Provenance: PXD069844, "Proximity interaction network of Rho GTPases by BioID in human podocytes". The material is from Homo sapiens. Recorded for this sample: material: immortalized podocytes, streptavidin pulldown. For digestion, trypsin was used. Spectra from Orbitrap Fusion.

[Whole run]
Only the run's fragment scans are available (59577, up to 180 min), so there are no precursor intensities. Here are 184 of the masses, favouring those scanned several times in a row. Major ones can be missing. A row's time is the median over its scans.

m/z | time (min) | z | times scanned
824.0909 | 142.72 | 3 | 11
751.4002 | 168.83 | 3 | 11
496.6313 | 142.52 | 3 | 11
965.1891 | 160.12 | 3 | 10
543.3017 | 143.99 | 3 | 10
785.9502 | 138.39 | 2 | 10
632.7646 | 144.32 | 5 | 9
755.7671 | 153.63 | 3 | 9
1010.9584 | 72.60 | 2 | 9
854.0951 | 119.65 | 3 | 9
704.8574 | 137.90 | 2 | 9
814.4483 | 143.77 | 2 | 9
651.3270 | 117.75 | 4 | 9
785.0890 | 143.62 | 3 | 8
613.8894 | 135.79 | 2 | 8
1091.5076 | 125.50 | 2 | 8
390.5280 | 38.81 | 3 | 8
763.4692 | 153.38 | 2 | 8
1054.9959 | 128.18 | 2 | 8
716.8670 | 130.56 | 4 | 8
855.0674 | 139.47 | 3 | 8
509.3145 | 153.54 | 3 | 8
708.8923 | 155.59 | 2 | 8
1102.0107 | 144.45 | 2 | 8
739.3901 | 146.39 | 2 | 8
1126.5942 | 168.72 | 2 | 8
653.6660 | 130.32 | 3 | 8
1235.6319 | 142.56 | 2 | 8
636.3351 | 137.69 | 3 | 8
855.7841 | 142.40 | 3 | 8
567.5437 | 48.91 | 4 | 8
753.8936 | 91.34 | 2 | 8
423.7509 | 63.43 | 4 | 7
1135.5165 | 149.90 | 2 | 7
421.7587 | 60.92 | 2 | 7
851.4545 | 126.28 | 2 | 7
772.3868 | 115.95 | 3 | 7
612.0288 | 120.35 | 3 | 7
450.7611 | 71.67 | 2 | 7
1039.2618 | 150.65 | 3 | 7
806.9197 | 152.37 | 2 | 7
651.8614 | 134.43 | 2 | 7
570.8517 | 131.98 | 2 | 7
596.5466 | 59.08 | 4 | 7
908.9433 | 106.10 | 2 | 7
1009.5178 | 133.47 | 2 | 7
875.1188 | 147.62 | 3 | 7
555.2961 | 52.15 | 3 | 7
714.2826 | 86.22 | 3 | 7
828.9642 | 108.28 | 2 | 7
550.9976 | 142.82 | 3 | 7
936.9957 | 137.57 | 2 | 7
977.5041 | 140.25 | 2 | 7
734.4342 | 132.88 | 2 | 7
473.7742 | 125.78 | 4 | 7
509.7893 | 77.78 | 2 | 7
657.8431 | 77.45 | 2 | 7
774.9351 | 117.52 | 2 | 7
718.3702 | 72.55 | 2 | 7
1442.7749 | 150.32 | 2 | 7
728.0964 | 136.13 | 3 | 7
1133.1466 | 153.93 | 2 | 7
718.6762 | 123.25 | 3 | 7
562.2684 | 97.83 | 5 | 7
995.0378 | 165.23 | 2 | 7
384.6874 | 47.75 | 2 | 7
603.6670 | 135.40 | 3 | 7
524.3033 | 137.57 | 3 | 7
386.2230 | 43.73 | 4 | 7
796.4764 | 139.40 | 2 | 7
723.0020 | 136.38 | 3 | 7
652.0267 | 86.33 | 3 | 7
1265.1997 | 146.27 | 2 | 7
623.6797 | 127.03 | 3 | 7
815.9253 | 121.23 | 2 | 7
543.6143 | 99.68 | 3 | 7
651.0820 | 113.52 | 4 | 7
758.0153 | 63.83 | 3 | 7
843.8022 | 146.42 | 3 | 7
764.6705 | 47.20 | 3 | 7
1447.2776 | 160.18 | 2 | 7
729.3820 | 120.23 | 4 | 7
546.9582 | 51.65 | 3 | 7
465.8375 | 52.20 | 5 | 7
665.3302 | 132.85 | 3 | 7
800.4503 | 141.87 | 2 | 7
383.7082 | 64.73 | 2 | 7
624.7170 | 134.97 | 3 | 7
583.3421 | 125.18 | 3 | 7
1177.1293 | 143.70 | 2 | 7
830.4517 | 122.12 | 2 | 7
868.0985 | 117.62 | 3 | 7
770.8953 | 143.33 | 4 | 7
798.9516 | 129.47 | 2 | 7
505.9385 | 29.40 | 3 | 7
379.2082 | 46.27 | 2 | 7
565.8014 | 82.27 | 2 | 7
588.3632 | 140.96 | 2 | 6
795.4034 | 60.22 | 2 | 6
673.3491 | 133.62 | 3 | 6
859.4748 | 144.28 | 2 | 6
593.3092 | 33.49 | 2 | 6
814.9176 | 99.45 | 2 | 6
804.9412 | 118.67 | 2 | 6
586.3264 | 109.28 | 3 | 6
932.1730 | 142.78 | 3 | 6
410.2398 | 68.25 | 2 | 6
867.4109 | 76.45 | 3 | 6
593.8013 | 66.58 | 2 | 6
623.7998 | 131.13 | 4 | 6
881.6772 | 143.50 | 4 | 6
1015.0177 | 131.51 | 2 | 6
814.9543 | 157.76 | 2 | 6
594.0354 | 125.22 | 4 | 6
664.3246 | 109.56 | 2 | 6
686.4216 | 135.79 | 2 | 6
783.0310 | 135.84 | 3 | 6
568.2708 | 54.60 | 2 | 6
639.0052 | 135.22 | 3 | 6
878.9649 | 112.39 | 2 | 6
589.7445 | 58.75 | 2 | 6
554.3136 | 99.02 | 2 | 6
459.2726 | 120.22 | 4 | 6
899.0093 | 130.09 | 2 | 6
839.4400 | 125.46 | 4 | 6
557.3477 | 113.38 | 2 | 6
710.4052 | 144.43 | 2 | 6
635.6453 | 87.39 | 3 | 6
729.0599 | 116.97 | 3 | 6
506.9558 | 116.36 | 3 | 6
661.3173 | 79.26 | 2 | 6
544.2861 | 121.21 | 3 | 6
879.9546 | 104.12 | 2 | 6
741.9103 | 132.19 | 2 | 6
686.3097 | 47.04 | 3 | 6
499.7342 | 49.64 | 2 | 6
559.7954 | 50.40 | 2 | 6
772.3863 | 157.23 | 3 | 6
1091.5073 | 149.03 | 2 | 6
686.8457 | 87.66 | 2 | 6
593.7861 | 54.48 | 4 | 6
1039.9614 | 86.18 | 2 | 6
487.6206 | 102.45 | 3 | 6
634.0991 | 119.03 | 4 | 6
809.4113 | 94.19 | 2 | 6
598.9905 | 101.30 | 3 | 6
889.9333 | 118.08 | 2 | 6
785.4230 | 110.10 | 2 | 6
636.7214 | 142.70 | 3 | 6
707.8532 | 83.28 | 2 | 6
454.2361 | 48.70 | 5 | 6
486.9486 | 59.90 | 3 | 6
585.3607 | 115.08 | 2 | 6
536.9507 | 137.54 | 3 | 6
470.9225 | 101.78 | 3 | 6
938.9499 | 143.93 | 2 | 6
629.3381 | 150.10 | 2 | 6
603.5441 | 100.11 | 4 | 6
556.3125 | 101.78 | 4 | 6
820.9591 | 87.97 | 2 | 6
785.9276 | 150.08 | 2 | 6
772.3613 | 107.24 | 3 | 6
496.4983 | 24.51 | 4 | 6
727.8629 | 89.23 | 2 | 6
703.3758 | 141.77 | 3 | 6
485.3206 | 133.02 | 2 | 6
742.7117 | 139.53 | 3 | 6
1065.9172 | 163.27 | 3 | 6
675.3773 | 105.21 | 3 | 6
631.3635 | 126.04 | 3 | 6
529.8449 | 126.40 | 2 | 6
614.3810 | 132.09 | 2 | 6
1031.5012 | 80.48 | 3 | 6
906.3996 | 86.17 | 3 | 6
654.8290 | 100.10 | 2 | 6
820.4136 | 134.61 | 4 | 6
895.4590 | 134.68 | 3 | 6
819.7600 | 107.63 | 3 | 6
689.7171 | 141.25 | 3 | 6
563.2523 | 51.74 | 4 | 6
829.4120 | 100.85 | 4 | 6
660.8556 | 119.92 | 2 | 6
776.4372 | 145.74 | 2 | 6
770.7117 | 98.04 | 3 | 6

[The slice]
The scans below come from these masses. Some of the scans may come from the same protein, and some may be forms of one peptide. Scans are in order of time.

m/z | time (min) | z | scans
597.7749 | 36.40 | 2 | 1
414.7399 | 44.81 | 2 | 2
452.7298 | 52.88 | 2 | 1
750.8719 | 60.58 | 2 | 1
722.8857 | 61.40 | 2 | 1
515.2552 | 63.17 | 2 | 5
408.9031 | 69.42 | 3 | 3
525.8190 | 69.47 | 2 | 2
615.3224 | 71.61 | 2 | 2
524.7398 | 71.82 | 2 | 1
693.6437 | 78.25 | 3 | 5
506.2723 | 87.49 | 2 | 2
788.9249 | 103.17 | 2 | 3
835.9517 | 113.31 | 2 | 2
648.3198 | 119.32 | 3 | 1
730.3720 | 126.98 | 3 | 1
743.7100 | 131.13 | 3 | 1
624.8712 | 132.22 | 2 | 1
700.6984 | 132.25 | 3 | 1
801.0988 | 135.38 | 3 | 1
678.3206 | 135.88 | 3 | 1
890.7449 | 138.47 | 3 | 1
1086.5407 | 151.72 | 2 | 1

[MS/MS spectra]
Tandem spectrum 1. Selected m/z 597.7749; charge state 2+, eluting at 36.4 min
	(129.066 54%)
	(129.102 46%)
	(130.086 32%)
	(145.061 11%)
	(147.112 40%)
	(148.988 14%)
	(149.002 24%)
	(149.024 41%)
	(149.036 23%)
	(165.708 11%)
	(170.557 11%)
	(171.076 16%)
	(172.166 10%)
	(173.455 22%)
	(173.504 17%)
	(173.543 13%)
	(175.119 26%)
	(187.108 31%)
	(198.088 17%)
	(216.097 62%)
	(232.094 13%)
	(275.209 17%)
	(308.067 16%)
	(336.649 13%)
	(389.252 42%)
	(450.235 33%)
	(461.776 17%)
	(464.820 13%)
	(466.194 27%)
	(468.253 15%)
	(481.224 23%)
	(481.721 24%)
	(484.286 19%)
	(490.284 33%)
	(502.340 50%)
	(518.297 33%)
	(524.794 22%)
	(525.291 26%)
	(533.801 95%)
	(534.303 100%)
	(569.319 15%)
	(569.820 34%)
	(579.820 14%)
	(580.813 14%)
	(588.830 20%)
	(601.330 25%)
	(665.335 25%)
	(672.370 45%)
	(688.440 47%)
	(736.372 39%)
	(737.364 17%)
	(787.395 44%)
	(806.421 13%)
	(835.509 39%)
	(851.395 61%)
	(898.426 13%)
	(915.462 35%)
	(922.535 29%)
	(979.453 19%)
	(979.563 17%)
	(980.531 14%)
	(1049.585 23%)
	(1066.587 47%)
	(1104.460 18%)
Interpretation: TNQDAM(ox)ETLR
Confidence: high
Competing matches: none found
Protein: Partitioning defective 3 homolog (PARD3, Q8TEW0)
Ions assigned: y1 +R = 175.119; y3 +TL = 389.252; y4 +E = 518.297; y5 +M(ox) = 665.335; y6 +A = 736.372; y7 +D = 851.395; y8 +Q = 979.453; b2 +TN = 216.097; y5-CH4SO = 601.330; y6-CH4SO = 672.370; y7-CH4SO = 787.395; y8-H2O(2+) = 481.224; y8-NH3(2+) = 481.721; b2-H2O = 198.088

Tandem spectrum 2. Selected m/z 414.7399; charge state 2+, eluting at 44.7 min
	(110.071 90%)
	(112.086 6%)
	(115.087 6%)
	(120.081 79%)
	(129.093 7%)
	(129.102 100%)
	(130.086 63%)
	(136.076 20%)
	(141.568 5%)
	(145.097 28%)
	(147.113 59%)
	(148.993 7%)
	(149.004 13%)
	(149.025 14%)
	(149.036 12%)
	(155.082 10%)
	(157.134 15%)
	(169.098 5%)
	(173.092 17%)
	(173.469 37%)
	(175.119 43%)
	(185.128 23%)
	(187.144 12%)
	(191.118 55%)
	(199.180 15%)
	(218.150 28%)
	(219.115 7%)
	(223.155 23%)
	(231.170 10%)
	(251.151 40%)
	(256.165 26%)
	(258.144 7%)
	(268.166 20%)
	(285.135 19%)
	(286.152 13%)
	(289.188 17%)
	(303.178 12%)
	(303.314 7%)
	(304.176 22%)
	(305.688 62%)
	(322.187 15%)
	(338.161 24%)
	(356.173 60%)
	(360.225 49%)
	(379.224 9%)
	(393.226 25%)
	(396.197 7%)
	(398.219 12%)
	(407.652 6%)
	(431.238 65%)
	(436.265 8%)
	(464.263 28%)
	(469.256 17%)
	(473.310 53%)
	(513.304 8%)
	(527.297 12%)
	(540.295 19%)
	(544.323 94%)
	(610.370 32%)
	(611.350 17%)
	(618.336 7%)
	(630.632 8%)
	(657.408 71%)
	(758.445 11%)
Interpretation: AFHLAAAK
Confidence: high
Competing matches: none found
Protein: Ankycorbin (RAI14, Q9P0K7)
Ions assigned: y1 +K = 147.113; y2 +A = 218.150; y3 +A = 289.188; y4 +A = 360.225; y5 +L = 473.310; y6 +H = 610.370; y6(2+) = 305.688; y7(2+) +F = 379.224; b2 +AF = 219.115; b3 +H = 356.173; b4 +L = 469.256; b5 +A = 540.295; y1-H2O = 129.102; y1-NH3 = 130.086; b3-H2O = 338.161; a2 = 191.118; int(LA-CO) = 157.134; int(LA) = 185.128; int(HL-CO) = 223.155; int(HL) = 251.151; int(LAA) = 256.165; int(FH) = 285.135; int(HLA) = 322.187; int(HLAA) = 393.226; int(FHL) = 398.219; H immonium = 110.071; F immonium = 120.081

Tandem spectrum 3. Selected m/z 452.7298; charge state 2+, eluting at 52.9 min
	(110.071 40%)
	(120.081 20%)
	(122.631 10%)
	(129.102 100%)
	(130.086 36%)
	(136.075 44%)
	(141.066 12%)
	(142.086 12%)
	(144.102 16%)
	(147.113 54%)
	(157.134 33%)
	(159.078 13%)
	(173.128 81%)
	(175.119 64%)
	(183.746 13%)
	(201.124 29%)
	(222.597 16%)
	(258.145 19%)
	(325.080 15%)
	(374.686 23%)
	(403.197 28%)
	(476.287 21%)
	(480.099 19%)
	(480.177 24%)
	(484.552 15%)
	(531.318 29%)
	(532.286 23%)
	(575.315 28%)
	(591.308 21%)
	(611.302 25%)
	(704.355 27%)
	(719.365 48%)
Interpretation: no reliable match

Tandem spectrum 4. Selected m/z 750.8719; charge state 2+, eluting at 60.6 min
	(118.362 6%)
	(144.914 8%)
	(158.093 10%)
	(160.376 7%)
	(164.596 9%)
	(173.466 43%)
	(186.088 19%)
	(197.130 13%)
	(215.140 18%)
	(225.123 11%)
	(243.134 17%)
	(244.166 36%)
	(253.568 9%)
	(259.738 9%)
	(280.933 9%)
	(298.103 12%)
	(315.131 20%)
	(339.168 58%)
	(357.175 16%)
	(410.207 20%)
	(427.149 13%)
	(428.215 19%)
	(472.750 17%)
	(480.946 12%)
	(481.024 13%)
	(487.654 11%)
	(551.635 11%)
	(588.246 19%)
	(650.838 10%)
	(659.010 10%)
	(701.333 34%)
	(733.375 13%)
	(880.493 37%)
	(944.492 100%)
Interpretation: ELNAEPSQM(ox)QIPK
Confidence: fairly high
Competing matches: none found
Protein: Partitioning defective 3 homolog (PARD3, Q8TEW0)
Ions assigned: y2 +PK = 244.166; y8 = 944.492; y8(2+) = 472.750; b2 +EL = 243.134; b3 +N = 357.175; b4 +A = 428.215; y8-CH4SO = 880.493; b2-H2O = 225.123; b3-H2O = 339.168; b4-H2O = 410.207; a2 = 215.140; int(NA-CO) = 158.093; int(NA) = 186.088; int(NAE) = 315.131; int(PSQM(ox)Q) = 588.246; int(PSQM(ox)QI) = 701.333

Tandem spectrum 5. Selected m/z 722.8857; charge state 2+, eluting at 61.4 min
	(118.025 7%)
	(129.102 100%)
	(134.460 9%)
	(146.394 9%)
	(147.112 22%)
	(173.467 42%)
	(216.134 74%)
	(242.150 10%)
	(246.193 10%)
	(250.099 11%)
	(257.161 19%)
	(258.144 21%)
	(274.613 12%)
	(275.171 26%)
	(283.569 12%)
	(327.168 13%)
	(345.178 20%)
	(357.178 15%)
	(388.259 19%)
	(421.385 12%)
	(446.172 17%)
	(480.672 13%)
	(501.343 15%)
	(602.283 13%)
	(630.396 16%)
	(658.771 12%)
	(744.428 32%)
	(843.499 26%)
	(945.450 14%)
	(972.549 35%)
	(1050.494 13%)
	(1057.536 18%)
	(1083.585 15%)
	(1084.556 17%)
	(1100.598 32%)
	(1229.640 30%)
Interpretation: SKEQEVNELLQK
Confidence: high
Competing matches: none found
Protein: Ankycorbin (RAI14, Q9P0K7)
Ions assigned: y1 +K = 147.112; y2 +Q = 275.171; y3 +L = 388.259; y4 +L = 501.343; y6 +NE = 744.428; y7 +V = 843.499; y8 +E = 972.549; y9 +Q = 1100.598; y10 +E = 1229.640; b2 +SK = 216.134; b3 +E = 345.178; b5 +QE = 602.283; b9 = 1057.536; y1-H2O = 129.102; y2-H2O = 257.161; y2-NH3 = 258.144; y9-NH3 = 1083.585; b3-H2O = 327.168; int(LQ) = 242.150; int(QEV) = 357.178

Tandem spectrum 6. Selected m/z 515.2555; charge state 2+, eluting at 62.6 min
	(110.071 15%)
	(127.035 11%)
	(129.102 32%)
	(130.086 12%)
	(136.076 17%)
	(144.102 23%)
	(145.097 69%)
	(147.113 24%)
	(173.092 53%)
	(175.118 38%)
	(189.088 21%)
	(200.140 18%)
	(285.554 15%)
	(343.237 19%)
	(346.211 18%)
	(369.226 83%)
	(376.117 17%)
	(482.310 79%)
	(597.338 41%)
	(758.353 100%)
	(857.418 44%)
Interpretation: TAVC(cm)DIPPR
Confidence: high
Competing matches: none found
Protein: Tubulin beta chain (TUBB, P07437) (or a close relative)
Ions assigned: y1 +R = 175.118; y3 +PP = 369.226; y4 +I = 482.310; y5 +D = 597.338; y7 +VC(cm) = 857.418; b2 +TA = 173.092; b7 = 758.353; a2 = 145.097; int(VC(cm)D) = 376.117

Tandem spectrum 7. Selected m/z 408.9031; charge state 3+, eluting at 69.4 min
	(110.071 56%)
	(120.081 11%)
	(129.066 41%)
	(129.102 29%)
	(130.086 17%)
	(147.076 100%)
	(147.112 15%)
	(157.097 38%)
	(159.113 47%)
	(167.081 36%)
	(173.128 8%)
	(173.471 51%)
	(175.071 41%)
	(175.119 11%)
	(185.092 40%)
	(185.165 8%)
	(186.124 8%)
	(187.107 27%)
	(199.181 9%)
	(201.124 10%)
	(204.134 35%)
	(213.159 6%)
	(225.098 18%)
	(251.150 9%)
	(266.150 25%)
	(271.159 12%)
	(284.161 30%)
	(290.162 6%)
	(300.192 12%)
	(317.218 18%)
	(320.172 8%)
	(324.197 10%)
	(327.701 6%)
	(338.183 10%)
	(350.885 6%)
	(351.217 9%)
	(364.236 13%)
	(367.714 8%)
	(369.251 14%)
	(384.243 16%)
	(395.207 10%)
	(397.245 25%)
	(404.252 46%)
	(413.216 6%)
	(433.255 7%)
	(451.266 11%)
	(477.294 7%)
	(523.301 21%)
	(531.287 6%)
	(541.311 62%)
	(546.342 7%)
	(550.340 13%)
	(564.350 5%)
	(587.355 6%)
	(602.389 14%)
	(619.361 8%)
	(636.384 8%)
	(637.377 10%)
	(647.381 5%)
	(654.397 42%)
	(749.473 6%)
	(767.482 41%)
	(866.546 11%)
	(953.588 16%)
Interpretation: SSPSVLIHSLGK
Confidence: high
Competing matches: none found
Protein: Ankycorbin (RAI14, Q9P0K7)
Ions assigned: y1 +K = 147.112; y2 +G = 204.134; y3 +L = 317.218; y3(2+) = 159.113; y4 +S = 404.252; y5 +H = 541.311; y5(2+) = 271.159; y6 +I = 654.397; y6(2+) = 327.701; y7 +L = 767.482; y7(2+) = 384.243; y8 +V = 866.546; y9 +S = 953.588; y9(2+) = 477.294; y10(3+) +P = 350.885; b2 +SS = 175.071; y1-H2O = 129.102; y1-NH3 = 130.086; y2-H2O = 186.124; y2-NH3 = 187.107; y3-NH3 = 300.192; y5-H2O = 523.301; y6-H2O = 636.384; y6-NH3 = 637.377; y7-H2O = 749.473; a2 = 147.076; int(SP-CO) = 157.097; int(SP-H2O) = 167.081; int(SL-CO) = 173.128; int(SP) = 185.092; int(VL-CO) = 185.165; int(SL) = 201.124; int(VL) = 213.159; int(HS) = 225.098; int(IH) = 251.150; int(PSV-H2O) = 266.150; int(PSV) = 284.161; int(IHS-H2O) = 320.172; int(IHS) = 338.183; int(LIH) = 364.236; int(HSLG) = 395.207; int(PSVL) = 397.245; int(LIHS) = 451.266; H immonium = 110.071

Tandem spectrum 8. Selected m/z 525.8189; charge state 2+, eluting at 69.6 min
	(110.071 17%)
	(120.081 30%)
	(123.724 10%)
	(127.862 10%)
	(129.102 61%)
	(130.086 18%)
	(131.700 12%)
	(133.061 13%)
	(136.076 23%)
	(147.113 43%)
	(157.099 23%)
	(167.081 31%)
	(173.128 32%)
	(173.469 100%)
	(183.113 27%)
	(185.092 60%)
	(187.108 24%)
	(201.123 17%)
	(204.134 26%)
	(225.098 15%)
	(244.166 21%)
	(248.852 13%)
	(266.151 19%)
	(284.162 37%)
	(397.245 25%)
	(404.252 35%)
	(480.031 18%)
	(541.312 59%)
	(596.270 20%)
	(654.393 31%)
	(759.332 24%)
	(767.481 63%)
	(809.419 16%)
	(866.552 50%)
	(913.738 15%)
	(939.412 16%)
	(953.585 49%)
Against scan 7, the neutral mass is about 174.06 Da lighter. Recurring here: that scan's y1, y2, y4, y5, y6, y7, y8 and y9.
Interpretation: PSVLIHSLGK
Confidence: high
Competing matches: none found
Protein: Ankycorbin (RAI14, Q9P0K7)
Ions assigned: y1 +K = 147.113; y2 +G = 204.134; y4 +SL = 404.252; y5 +H = 541.312; y6 +I = 654.393; y7 +L = 767.481; y8 +V = 866.552; y9 +S = 953.585; b2 +PS = 185.092; b3 +V = 284.162; b4 +L = 397.245; y1-H2O = 129.102; y1-NH3 = 130.086; y2-NH3 = 187.108; b2-H2O = 167.081; b3-H2O = 266.151; a2 = 157.099; int(SL-CO) = 173.128; int(SL-H2O) = 183.113; int(SL) = 201.123; int(HS) = 225.098; H immonium = 110.071

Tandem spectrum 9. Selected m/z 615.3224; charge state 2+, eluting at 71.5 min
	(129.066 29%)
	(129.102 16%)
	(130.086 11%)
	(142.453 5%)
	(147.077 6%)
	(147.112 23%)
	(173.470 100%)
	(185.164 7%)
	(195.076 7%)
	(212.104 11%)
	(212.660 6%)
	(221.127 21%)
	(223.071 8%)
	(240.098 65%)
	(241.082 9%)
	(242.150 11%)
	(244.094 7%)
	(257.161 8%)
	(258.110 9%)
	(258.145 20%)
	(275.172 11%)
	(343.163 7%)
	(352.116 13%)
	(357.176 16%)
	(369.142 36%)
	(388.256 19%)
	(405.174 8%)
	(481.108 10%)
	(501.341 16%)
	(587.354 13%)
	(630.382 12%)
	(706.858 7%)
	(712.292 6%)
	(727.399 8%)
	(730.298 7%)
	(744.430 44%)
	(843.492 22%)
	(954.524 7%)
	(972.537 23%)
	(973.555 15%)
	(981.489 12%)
Compared with scan 5, this peptide measures about 215.13 Da lighter. The peaks in common include scan 5's y1, y2, y3, y4, y6, y7 and y8.
Interpretation: EQEVNELLQK
Confidence: high
Competing matches: none found
Protein: Ankycorbin (RAI14, Q9P0K7)
Ions assigned: y1 +K = 147.112; y2 +Q = 275.172; y3 +L = 388.256; y4 +L = 501.341; y5 +E = 630.382; y6 +N = 744.430; y7 +V = 843.492; y8 +E = 972.537; b2 +EQ = 258.110; y1-H2O = 129.102; y1-NH3 = 130.086; y2-H2O = 257.161; y2-NH3 = 258.145; y6-NH3 = 727.399; y8-H2O = 954.524; b2-H2O = 240.098; b2-NH3 = 241.082; b3-H2O = 369.142; b6-NH3 = 712.292; int(LQ) = 242.150; int(NE) = 244.094; int(EVN) = 343.163; int(QEV) = 357.176

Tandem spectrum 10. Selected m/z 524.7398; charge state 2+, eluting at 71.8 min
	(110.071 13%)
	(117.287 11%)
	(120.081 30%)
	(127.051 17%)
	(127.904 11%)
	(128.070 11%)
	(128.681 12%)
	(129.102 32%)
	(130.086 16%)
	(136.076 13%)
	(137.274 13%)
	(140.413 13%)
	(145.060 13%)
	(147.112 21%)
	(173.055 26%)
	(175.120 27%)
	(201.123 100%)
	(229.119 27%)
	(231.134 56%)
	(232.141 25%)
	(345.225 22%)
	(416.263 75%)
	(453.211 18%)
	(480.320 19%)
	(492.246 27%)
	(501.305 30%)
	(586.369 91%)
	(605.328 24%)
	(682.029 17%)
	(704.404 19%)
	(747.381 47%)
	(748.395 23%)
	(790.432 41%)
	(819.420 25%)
Interpretation: GDEC(cm)GLALGR
Confidence: high
Competing matches: none found
Protein: Delta-1-pyrroline-5-carboxylate synthase (ALDH18A1, P54886)
Ions assigned: y1 +R = 175.120; y2 +G = 232.141; y3 +L = 345.225; y4 +A = 416.263; y6 +GL = 586.369; y7 +C(cm) = 747.381; b2 +GD = 173.055; a2 = 145.060

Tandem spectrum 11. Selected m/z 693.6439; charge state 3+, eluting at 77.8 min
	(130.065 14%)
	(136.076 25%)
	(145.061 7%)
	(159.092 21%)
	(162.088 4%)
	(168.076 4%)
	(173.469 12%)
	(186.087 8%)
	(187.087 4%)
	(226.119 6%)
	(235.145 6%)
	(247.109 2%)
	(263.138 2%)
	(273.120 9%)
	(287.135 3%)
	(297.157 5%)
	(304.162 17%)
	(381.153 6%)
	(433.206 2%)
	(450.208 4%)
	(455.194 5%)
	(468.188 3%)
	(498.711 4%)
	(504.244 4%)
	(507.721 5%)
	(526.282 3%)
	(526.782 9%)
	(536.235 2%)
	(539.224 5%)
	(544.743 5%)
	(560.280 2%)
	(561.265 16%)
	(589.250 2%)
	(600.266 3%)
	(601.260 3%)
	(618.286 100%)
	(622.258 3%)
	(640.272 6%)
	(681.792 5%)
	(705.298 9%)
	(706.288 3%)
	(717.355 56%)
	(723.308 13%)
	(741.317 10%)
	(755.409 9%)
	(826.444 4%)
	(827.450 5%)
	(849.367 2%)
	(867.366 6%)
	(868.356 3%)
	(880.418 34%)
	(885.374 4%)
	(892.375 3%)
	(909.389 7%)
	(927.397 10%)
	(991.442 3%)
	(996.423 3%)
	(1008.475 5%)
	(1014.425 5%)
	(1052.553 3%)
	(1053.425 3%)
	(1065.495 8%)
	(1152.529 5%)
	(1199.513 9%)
Interpretation: QC(cm)GKAFSFSSSFRM(ox)HER
Confidence: low
Competing matches: none found
Protein: Zinc finger protein 709 (ZNF709, Q8N972), if the peptide is right
Ions assigned: y2 +ER = 304.162; y8 = 1065.495; y9 +S = 1152.529; b8 = 927.397; b9 +S = 1014.425; b9(2+) = 507.721; y2-NH3 = 287.135; b8-H2O = 909.389; b8-H2O(2+) = 455.194; b9-H2O = 996.423; b9-H2O(2+) = 498.711

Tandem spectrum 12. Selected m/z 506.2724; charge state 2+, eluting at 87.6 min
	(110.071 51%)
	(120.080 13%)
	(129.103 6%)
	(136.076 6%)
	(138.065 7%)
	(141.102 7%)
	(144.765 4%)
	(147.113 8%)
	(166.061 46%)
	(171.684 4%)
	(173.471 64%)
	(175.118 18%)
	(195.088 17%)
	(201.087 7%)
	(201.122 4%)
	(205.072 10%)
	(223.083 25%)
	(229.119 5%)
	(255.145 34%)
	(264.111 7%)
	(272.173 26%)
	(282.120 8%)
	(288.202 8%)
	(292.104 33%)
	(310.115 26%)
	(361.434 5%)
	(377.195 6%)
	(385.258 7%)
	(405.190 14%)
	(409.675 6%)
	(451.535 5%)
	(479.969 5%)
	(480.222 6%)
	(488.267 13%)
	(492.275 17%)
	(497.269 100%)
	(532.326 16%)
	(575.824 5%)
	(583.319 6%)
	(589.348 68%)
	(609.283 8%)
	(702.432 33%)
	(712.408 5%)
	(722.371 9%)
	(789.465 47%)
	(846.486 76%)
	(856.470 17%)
Interpretation: (fo)-HGSLGFLPR
Confidence: fairly high
Competing matches: none found
Protein: Large ribosomal subunit protein uL3 (RPL3, P39023)
Ions assigned: y1 +R = 175.118; y2 +P = 272.173; y3 +L = 385.258; y4 +F = 532.326; y5 +G = 589.348; y6 +L = 702.432; y7 +S = 789.465; y8 +G = 846.486; b1 +(fo)-H = 166.061; b2 +G = 223.083; b3 +S = 310.115; b5 +LG = 480.222; y2-NH3 = 255.145; b2-H2O = 205.072; b3-H2O = 292.104; b4-H2O = 405.190; b6-H2O = 609.283; b7-H2O = 722.371; a1 = 138.065; a2 = 195.088; a3 = 282.120; precursor-H2O(2+) = 497.269; int(SL) = 201.122; H immonium = 110.071; F immonium = 120.080

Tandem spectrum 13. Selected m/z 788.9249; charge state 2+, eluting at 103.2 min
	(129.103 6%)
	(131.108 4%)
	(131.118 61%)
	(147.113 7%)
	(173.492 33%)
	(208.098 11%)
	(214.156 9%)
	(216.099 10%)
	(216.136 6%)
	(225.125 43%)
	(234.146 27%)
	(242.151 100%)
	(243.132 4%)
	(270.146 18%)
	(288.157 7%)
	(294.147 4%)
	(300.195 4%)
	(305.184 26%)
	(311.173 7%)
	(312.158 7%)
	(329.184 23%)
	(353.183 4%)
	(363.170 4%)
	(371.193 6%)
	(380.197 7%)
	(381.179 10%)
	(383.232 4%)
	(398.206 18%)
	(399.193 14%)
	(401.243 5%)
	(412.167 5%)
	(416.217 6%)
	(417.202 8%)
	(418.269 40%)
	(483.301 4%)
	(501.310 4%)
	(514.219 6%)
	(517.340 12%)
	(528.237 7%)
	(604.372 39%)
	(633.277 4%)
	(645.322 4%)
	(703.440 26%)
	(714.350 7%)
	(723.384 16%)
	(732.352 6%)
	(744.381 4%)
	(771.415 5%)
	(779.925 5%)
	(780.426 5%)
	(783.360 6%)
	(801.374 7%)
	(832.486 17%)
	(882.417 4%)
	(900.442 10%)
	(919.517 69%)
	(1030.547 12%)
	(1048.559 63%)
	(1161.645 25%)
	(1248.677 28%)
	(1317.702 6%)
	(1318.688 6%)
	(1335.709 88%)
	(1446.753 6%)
Interpretation: LQSSLESEVSVLASK
Confidence: high
Competing matches: none found
Protein: Ankycorbin (RAI14, Q9P0K7)
Ions assigned: y1 +K = 147.113; y2 +S = 234.146; y3 +A = 305.184; y4 +L = 418.269; y5 +V = 517.340; y6 +S = 604.372; y7 +V = 703.440; y8 +E = 832.486; y9 +S = 919.517; y10 +E = 1048.559; y11 +L = 1161.645; y12 +S = 1248.677; y13 +S = 1335.709; b2 +LQ = 242.151; b3 +S = 329.184; b4 +S = 416.217; y1-H2O = 129.103; y2-H2O = 216.136; y3-NH3 = 288.157; y4-NH3 = 401.243; y10-H2O = 1030.547; y13-H2O = 1317.702; y13-NH3 = 1318.688; y14-NH3 = 1446.753; y14-H2O(2+) = 723.384; b2-NH3 = 225.125; b3-H2O = 311.173; b3-NH3 = 312.158; b4-H2O = 398.206; b4-NH3 = 399.193; a2 = 214.156; precursor-H2O(2+) = 779.925; int(QS) = 216.099; int(SVL) = 300.195; int(SSLE) = 417.202; precursor-H2O(2+)+i = 780.426

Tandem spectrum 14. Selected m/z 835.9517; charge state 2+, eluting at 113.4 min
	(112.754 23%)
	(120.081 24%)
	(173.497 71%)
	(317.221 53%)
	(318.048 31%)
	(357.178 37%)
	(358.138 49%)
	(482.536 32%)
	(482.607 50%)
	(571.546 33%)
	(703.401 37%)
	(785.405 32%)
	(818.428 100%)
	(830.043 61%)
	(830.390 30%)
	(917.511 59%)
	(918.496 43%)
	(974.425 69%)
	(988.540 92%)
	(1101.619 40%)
Interpretation: VNDQLIAVN(deam)GESLLGK
Confidence: fairly high
Competing matches: none found
Protein: Partitioning defective 3 homolog (PARD3, Q8TEW0)
Ions assigned: y3 +LGK = 317.221; y7 = 703.401; y8 +N(deam) = 818.428; y9 +V = 917.511; y10 +A = 988.540; y11 +I = 1101.619; int(DQL) = 357.178; int(NDQ) = 358.138

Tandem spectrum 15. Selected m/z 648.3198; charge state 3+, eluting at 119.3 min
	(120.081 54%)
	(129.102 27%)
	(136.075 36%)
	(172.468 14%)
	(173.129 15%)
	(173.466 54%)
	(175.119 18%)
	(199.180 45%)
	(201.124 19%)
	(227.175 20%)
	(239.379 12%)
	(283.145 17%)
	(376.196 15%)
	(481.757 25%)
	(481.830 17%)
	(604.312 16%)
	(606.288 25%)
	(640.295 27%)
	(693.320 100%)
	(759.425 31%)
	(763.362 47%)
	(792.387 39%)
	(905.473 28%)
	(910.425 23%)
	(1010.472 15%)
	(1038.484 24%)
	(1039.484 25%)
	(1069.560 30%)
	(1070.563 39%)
Interpretation: RGQFC(cm)IFQLVSTESNR
Confidence: high
Competing matches: none found
Protein: Nuclear pore complex protein Nup160 (NUP160, Q12769)
Ions assigned: y1 +R = 175.119; y3 +SN = 376.196; y5 +TE = 606.288; y6 +S = 693.320; y7 +V = 792.387; y8 +L = 905.473; b6 = 763.362; b7 +F = 910.425; b8 +Q = 1038.484; F immonium = 120.081; b8+i = 1039.484

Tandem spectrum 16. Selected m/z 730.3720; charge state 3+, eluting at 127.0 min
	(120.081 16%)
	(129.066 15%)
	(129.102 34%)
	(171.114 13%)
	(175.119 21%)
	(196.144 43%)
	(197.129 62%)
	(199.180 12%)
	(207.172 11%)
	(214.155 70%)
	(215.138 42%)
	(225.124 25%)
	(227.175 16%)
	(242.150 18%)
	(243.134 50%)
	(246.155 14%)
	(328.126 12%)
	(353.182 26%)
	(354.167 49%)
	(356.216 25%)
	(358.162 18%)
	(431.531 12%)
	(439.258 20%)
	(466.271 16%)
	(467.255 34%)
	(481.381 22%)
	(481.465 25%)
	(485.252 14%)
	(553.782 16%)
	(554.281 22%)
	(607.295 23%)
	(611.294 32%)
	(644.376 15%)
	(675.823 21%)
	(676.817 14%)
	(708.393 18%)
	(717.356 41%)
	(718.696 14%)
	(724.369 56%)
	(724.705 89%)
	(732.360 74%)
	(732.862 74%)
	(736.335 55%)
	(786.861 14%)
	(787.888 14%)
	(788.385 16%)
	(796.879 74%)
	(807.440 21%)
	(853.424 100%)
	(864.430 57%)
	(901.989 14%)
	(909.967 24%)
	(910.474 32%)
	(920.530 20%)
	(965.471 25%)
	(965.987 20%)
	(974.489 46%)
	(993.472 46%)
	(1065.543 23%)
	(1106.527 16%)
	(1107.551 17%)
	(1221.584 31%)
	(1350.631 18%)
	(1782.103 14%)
Interpretation: QIEILELEDLEKEC(cm)SLAR
Confidence: high
Competing matches: none found
Protein: Nuclear pore complex protein Nup160 (NUP160, Q12769)
Ions assigned: y1 +R = 175.119; y2 +A = 246.155; y5 +C(cm)SL = 607.295; y6 +E = 736.335; y7 +K = 864.430; y8 +E = 993.472; y9(2+) +L = 553.782; y10 +D = 1221.584; y10(2+) = 611.294; y11 +E = 1350.631; y11(2+) = 675.823; y12(2+) +L = 732.360; y13(2+) +E = 796.879; y14(2+) +L = 853.424; y15(2+) +I = 909.967; y16(2+) +E = 974.489; b2 +QI = 242.150; y13-H2O(2+) = 787.888; y16-H2O(2+) = 965.471; y16-NH3(2+) = 965.987; b2-NH3 = 225.124; b3-H2O = 353.182; b3-NH3 = 354.167; b4-H2O = 466.271; b4-NH3 = 467.255; b6-H2O = 708.393; b9-H2O = 1065.543; a2 = 214.155; precursor-H2O(3+) = 724.369; precursor-NH3(3+) = 724.705; int(IL-CO) = 199.180; int(IE-CO) = 215.138; int(IL) = 227.175; int(IE) = 243.134; int(LED) = 358.162; y12(2+)+i = 732.862; y13-H2O(2+)+i = 788.385; y15(2+)+i = 910.474

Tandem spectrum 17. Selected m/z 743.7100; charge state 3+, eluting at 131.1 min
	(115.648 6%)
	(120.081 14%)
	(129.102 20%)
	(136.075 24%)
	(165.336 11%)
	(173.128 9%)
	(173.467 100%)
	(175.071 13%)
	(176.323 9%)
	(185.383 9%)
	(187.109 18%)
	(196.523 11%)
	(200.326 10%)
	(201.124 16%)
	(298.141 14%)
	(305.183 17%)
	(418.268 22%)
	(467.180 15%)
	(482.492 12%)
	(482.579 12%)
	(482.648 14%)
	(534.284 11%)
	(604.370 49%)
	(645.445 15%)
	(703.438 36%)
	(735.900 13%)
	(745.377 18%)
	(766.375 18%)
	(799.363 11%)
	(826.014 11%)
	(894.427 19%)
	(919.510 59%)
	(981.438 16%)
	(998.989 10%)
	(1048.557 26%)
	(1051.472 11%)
Relative to scan 13, the neutral mass is about 652.27 Da heavier. Recurring here: scan 13's y3, y4, y6, y7, y9 and y10. Shifted by that mass: scan 13's b2 to 894.427 (b7 here).
Interpretation: SSYEK(cm)LQSSLESEVSVLASK
Confidence: medium
Competing matches: none found
Protein: Ankycorbin (RAI14, Q9P0K7), if the peptide is right
Ions assigned: y3 +ASK = 305.183; y4 +L = 418.268; y6 +SV = 604.370; y7 +V = 703.438; y9 +SE = 919.510; y10 +E = 1048.557; b2 +SS = 175.071; b4 +YE = 467.180; b6 +K(cm)L = 766.375; b7 +Q = 894.427; y1-H2O = 129.102; y4-NH3(2+) = 201.124; b9-NH3 = 1051.472; int(VS) = 187.109; Y immonium = 136.075

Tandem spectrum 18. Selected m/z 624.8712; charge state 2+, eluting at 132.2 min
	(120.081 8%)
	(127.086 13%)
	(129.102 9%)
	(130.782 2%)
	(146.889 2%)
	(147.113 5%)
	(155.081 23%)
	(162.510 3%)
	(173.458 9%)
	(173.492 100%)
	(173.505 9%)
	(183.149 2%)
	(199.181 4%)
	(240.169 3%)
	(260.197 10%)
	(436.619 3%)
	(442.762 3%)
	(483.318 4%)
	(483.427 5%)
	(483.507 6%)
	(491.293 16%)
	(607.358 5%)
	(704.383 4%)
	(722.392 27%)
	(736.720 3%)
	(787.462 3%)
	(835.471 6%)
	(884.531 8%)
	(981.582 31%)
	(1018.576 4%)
Interpretation: GPIPPWLLDIK
Confidence: high
Competing matches: none found
Protein: Centrosomal protein of 89 kDa (CEP89, Q96ST8)
Ions assigned: y1 +K = 147.113; y2 +I = 260.197; y6 = 787.462; y7 +P = 884.531; y7(2+) = 442.762; y8 +P = 981.582; y8(2+) = 491.293; b2 +GP = 155.081; y1-H2O = 129.102; a2 = 127.086; a3 = 240.169; int(PPWLL) = 607.358; int(PPWLLD) = 722.392

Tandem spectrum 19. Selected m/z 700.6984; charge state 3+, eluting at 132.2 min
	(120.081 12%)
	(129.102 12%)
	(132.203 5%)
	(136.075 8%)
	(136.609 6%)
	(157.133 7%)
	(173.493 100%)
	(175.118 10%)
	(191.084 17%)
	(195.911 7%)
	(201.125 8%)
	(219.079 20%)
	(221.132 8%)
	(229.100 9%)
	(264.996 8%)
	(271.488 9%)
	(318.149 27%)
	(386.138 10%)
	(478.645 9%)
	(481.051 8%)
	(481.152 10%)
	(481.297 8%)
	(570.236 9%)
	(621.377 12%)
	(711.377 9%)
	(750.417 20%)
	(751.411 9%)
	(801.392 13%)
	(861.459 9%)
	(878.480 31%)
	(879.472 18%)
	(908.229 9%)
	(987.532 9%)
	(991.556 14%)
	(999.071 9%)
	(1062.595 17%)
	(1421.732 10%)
Interpretation: M(ox)AVTFIGNSTAIQELFK(cm)R
Confidence: medium
Competing matches: none found
Protein: Tubulin beta chain (TUBB, P07437), if the peptide is right
Ions assigned: y1 +R = 175.118; y4 +LFK(cm) = 621.377; y5 +E = 750.417; y6 +Q = 878.480; y7 +I = 991.556; y8 +A = 1062.595; y12 = 1421.732; y12(2+) = 711.377; b2 +M(ox)A = 219.079; b3 +V = 318.149; y6-NH3 = 861.459; a2 = 191.084; int(VT) = 201.125; F immonium = 120.081

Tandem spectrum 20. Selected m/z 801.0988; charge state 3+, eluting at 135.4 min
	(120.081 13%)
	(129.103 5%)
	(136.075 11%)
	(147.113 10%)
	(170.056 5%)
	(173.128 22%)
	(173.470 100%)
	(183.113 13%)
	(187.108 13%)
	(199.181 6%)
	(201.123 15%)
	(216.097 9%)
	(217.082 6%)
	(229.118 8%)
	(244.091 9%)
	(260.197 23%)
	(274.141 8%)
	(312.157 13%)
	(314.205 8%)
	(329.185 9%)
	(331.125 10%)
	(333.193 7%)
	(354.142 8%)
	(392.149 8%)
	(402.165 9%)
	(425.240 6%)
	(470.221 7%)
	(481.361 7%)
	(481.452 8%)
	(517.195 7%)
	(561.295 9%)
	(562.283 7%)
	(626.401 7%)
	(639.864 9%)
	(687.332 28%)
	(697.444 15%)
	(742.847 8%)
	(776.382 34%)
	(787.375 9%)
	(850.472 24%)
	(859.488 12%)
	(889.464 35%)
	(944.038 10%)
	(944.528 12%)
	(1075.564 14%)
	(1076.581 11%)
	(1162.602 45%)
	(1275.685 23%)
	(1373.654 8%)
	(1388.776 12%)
Interpretation: LSENAGIQSLLLSK(cm)ISQDADLK
Confidence: medium
Competing matches: none found
Protein: Ankycorbin (RAI14, Q9P0K7), if the peptide is right
Ions assigned: y1 +K = 147.113; y2 +L = 260.197; y5 +DAD = 561.295; y7 +SQ = 776.382; y8 +I = 889.464; y9 +K(cm) = 1075.564; y10 +S = 1162.602; y11 +L = 1275.685; y12 +L = 1388.776; y17(2+) = 944.038; b2 +LS = 201.123; y1-H2O = 129.103; y15-NH3(2+) = 850.472; b2-H2O = 183.113; b3-H2O = 312.157; a2 = 173.128; int(QS) = 216.097; int(SE) = 217.082; int(DL) = 229.118; int(EN) = 244.091; int(SK(cm)) = 274.141; int(IQS) = 329.185; int(SEN) = 331.125; int(SENA) = 402.165

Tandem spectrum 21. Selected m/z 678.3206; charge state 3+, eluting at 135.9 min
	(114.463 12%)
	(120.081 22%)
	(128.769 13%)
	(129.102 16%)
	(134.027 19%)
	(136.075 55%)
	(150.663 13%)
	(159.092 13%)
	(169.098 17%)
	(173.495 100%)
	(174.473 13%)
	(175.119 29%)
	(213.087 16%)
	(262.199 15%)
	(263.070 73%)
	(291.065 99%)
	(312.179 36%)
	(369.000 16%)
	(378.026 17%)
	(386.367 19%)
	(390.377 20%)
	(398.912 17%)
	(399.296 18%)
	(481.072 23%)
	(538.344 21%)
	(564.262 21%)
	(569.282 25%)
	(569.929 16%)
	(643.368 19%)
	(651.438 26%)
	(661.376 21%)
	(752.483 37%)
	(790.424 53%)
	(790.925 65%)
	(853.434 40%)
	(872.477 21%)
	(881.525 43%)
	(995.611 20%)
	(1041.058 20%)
Interpretation: C(cm)EYPAAC(cm)NALETLLIHR
Confidence: high
Competing matches: none found
Protein: Delta-1-pyrroline-5-carboxylate synthase (ALDH18A1, P54886)
Ions assigned: y1 +R = 175.119; y2 +H = 312.179; y4 +LI = 538.344; y5 +L = 651.438; y6 +T = 752.483; y7 +E = 881.525; y14(2+) = 790.424; b2 +C(cm)E = 291.065; a1 = 134.027; a2 = 263.070; int(PA) = 169.098; Y immonium = 136.075; y14(2+)+i = 790.925

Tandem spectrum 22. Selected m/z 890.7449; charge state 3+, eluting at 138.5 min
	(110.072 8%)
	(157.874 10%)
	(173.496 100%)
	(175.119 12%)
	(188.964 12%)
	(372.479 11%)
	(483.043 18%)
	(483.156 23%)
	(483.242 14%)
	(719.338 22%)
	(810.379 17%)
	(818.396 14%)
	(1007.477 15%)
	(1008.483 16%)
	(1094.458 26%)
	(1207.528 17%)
Interpretation: LEHGDGGILDLDDILC(cm)DVADDKDR
Confidence: fairly high
Competing matches: none found
Protein: Partitioning defective 3 homolog (PARD3, Q8TEW0)
Ions assigned: y1 +R = 175.119; y6 = 719.338; y7 +V = 818.396; y9 +C(cm)D = 1094.458; y10 +L = 1207.528; b10 = 1007.477; H immonium = 110.072; b10+i = 1008.483

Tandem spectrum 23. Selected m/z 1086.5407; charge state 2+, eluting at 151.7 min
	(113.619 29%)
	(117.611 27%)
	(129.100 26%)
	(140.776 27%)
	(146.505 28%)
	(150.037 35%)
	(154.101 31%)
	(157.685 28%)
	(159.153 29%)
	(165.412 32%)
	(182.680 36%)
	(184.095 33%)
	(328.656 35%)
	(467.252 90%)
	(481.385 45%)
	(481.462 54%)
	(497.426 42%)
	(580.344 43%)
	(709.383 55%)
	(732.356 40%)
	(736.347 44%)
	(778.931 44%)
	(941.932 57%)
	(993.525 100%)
Interpretation: (pyro)-QIEILELEDLEKEC(cm)SLAR
Confidence: low
Competing matches: none found
Protein: Nuclear pore complex protein Nup160 (NUP160, Q12769), if the peptide is right
Ions assigned: y12(2+) = 732.356; b4 = 467.252; b5 +L = 580.344; b6 +E = 709.383

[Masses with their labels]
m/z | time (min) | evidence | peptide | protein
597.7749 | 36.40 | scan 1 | TNQDAM(ox)ETLR | PARD3
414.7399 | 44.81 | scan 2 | AFHLAAAK | RAI14
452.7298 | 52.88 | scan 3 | not assigned | -
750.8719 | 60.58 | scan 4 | ELNAEPSQM(ox)QIPK | PARD3
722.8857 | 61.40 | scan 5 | SKEQEVNELLQK | RAI14
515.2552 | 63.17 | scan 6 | TAVC(cm)DIPPR | TUBB (or a close relative)
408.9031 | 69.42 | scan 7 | SSPSVLIHSLGK | RAI14
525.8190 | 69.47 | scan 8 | PSVLIHSLGK | RAI14
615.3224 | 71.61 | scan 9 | EQEVNELLQK | RAI14
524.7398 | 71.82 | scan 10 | GDEC(cm)GLALGR | ALDH18A1
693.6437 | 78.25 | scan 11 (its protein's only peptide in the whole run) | QC(cm)GKAFSFSSSFRM(ox)HER (uncertain) | ZNF709, if the peptide is right (rests on one peptide)
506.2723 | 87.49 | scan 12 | (fo)-HGSLGFLPR | RPL3
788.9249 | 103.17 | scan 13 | LQSSLESEVSVLASK | RAI14
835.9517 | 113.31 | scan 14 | VNDQLIAVN(deam)GESLLGK | PARD3
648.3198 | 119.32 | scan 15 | RGQFC(cm)IFQLVSTESNR | NUP160
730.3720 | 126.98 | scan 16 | QIEILELEDLEKEC(cm)SLAR | NUP160
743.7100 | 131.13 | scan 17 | SSYEK(cm)LQSSLESEVSVLASK (uncertain) | RAI14, if the peptide is right
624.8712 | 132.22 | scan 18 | GPIPPWLLDIK | CEP89
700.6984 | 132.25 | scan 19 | M(ox)AVTFIGNSTAIQELFK(cm)R (uncertain) | TUBB, if the peptide is right
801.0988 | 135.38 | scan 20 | LSENAGIQSLLLSK(cm)ISQDADLK (uncertain) | RAI14, if the peptide is right
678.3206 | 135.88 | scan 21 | C(cm)EYPAAC(cm)NALETLLIHR | ALDH18A1
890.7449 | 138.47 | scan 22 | LEHGDGGILDLDDILC(cm)DVADDKDR | PARD3
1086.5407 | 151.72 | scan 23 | (pyro)-QIEILELEDLEKEC(cm)SLAR (uncertain) | NUP160, if the peptide is right

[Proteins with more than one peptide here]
- Scans 1, 4, 14 and 22: 4 peptides of Partitioning defective 3 homolog (PARD3, Q8TEW0). These scans cover residues 51-74, 555-567 and 638-663 of its 1356 residues.
- Scans 2, 5, 7, 8, 9 and 13: 6 peptides of Ankycorbin (RAI14, Q9P0K7). These scans cover residues 56-63, 411-422, 792-806 and 844-855 of its 980 residues. Scans 17 and 20 may belong here too.
- Scans 10 and 21: 2 peptides of Delta-1-pyrroline-5-carboxylate synthase (ALDH18A1, P54886). These scans cover residues 85-94 and 606-622 of its 795 residues.
- Scans 15 and 16: 2 peptides of Nuclear pore complex protein Nup160 (NUP160, Q12769). These scans cover residues 365-380 and 1174-1191 of its 1436 residues. Scan 23 may belong here too.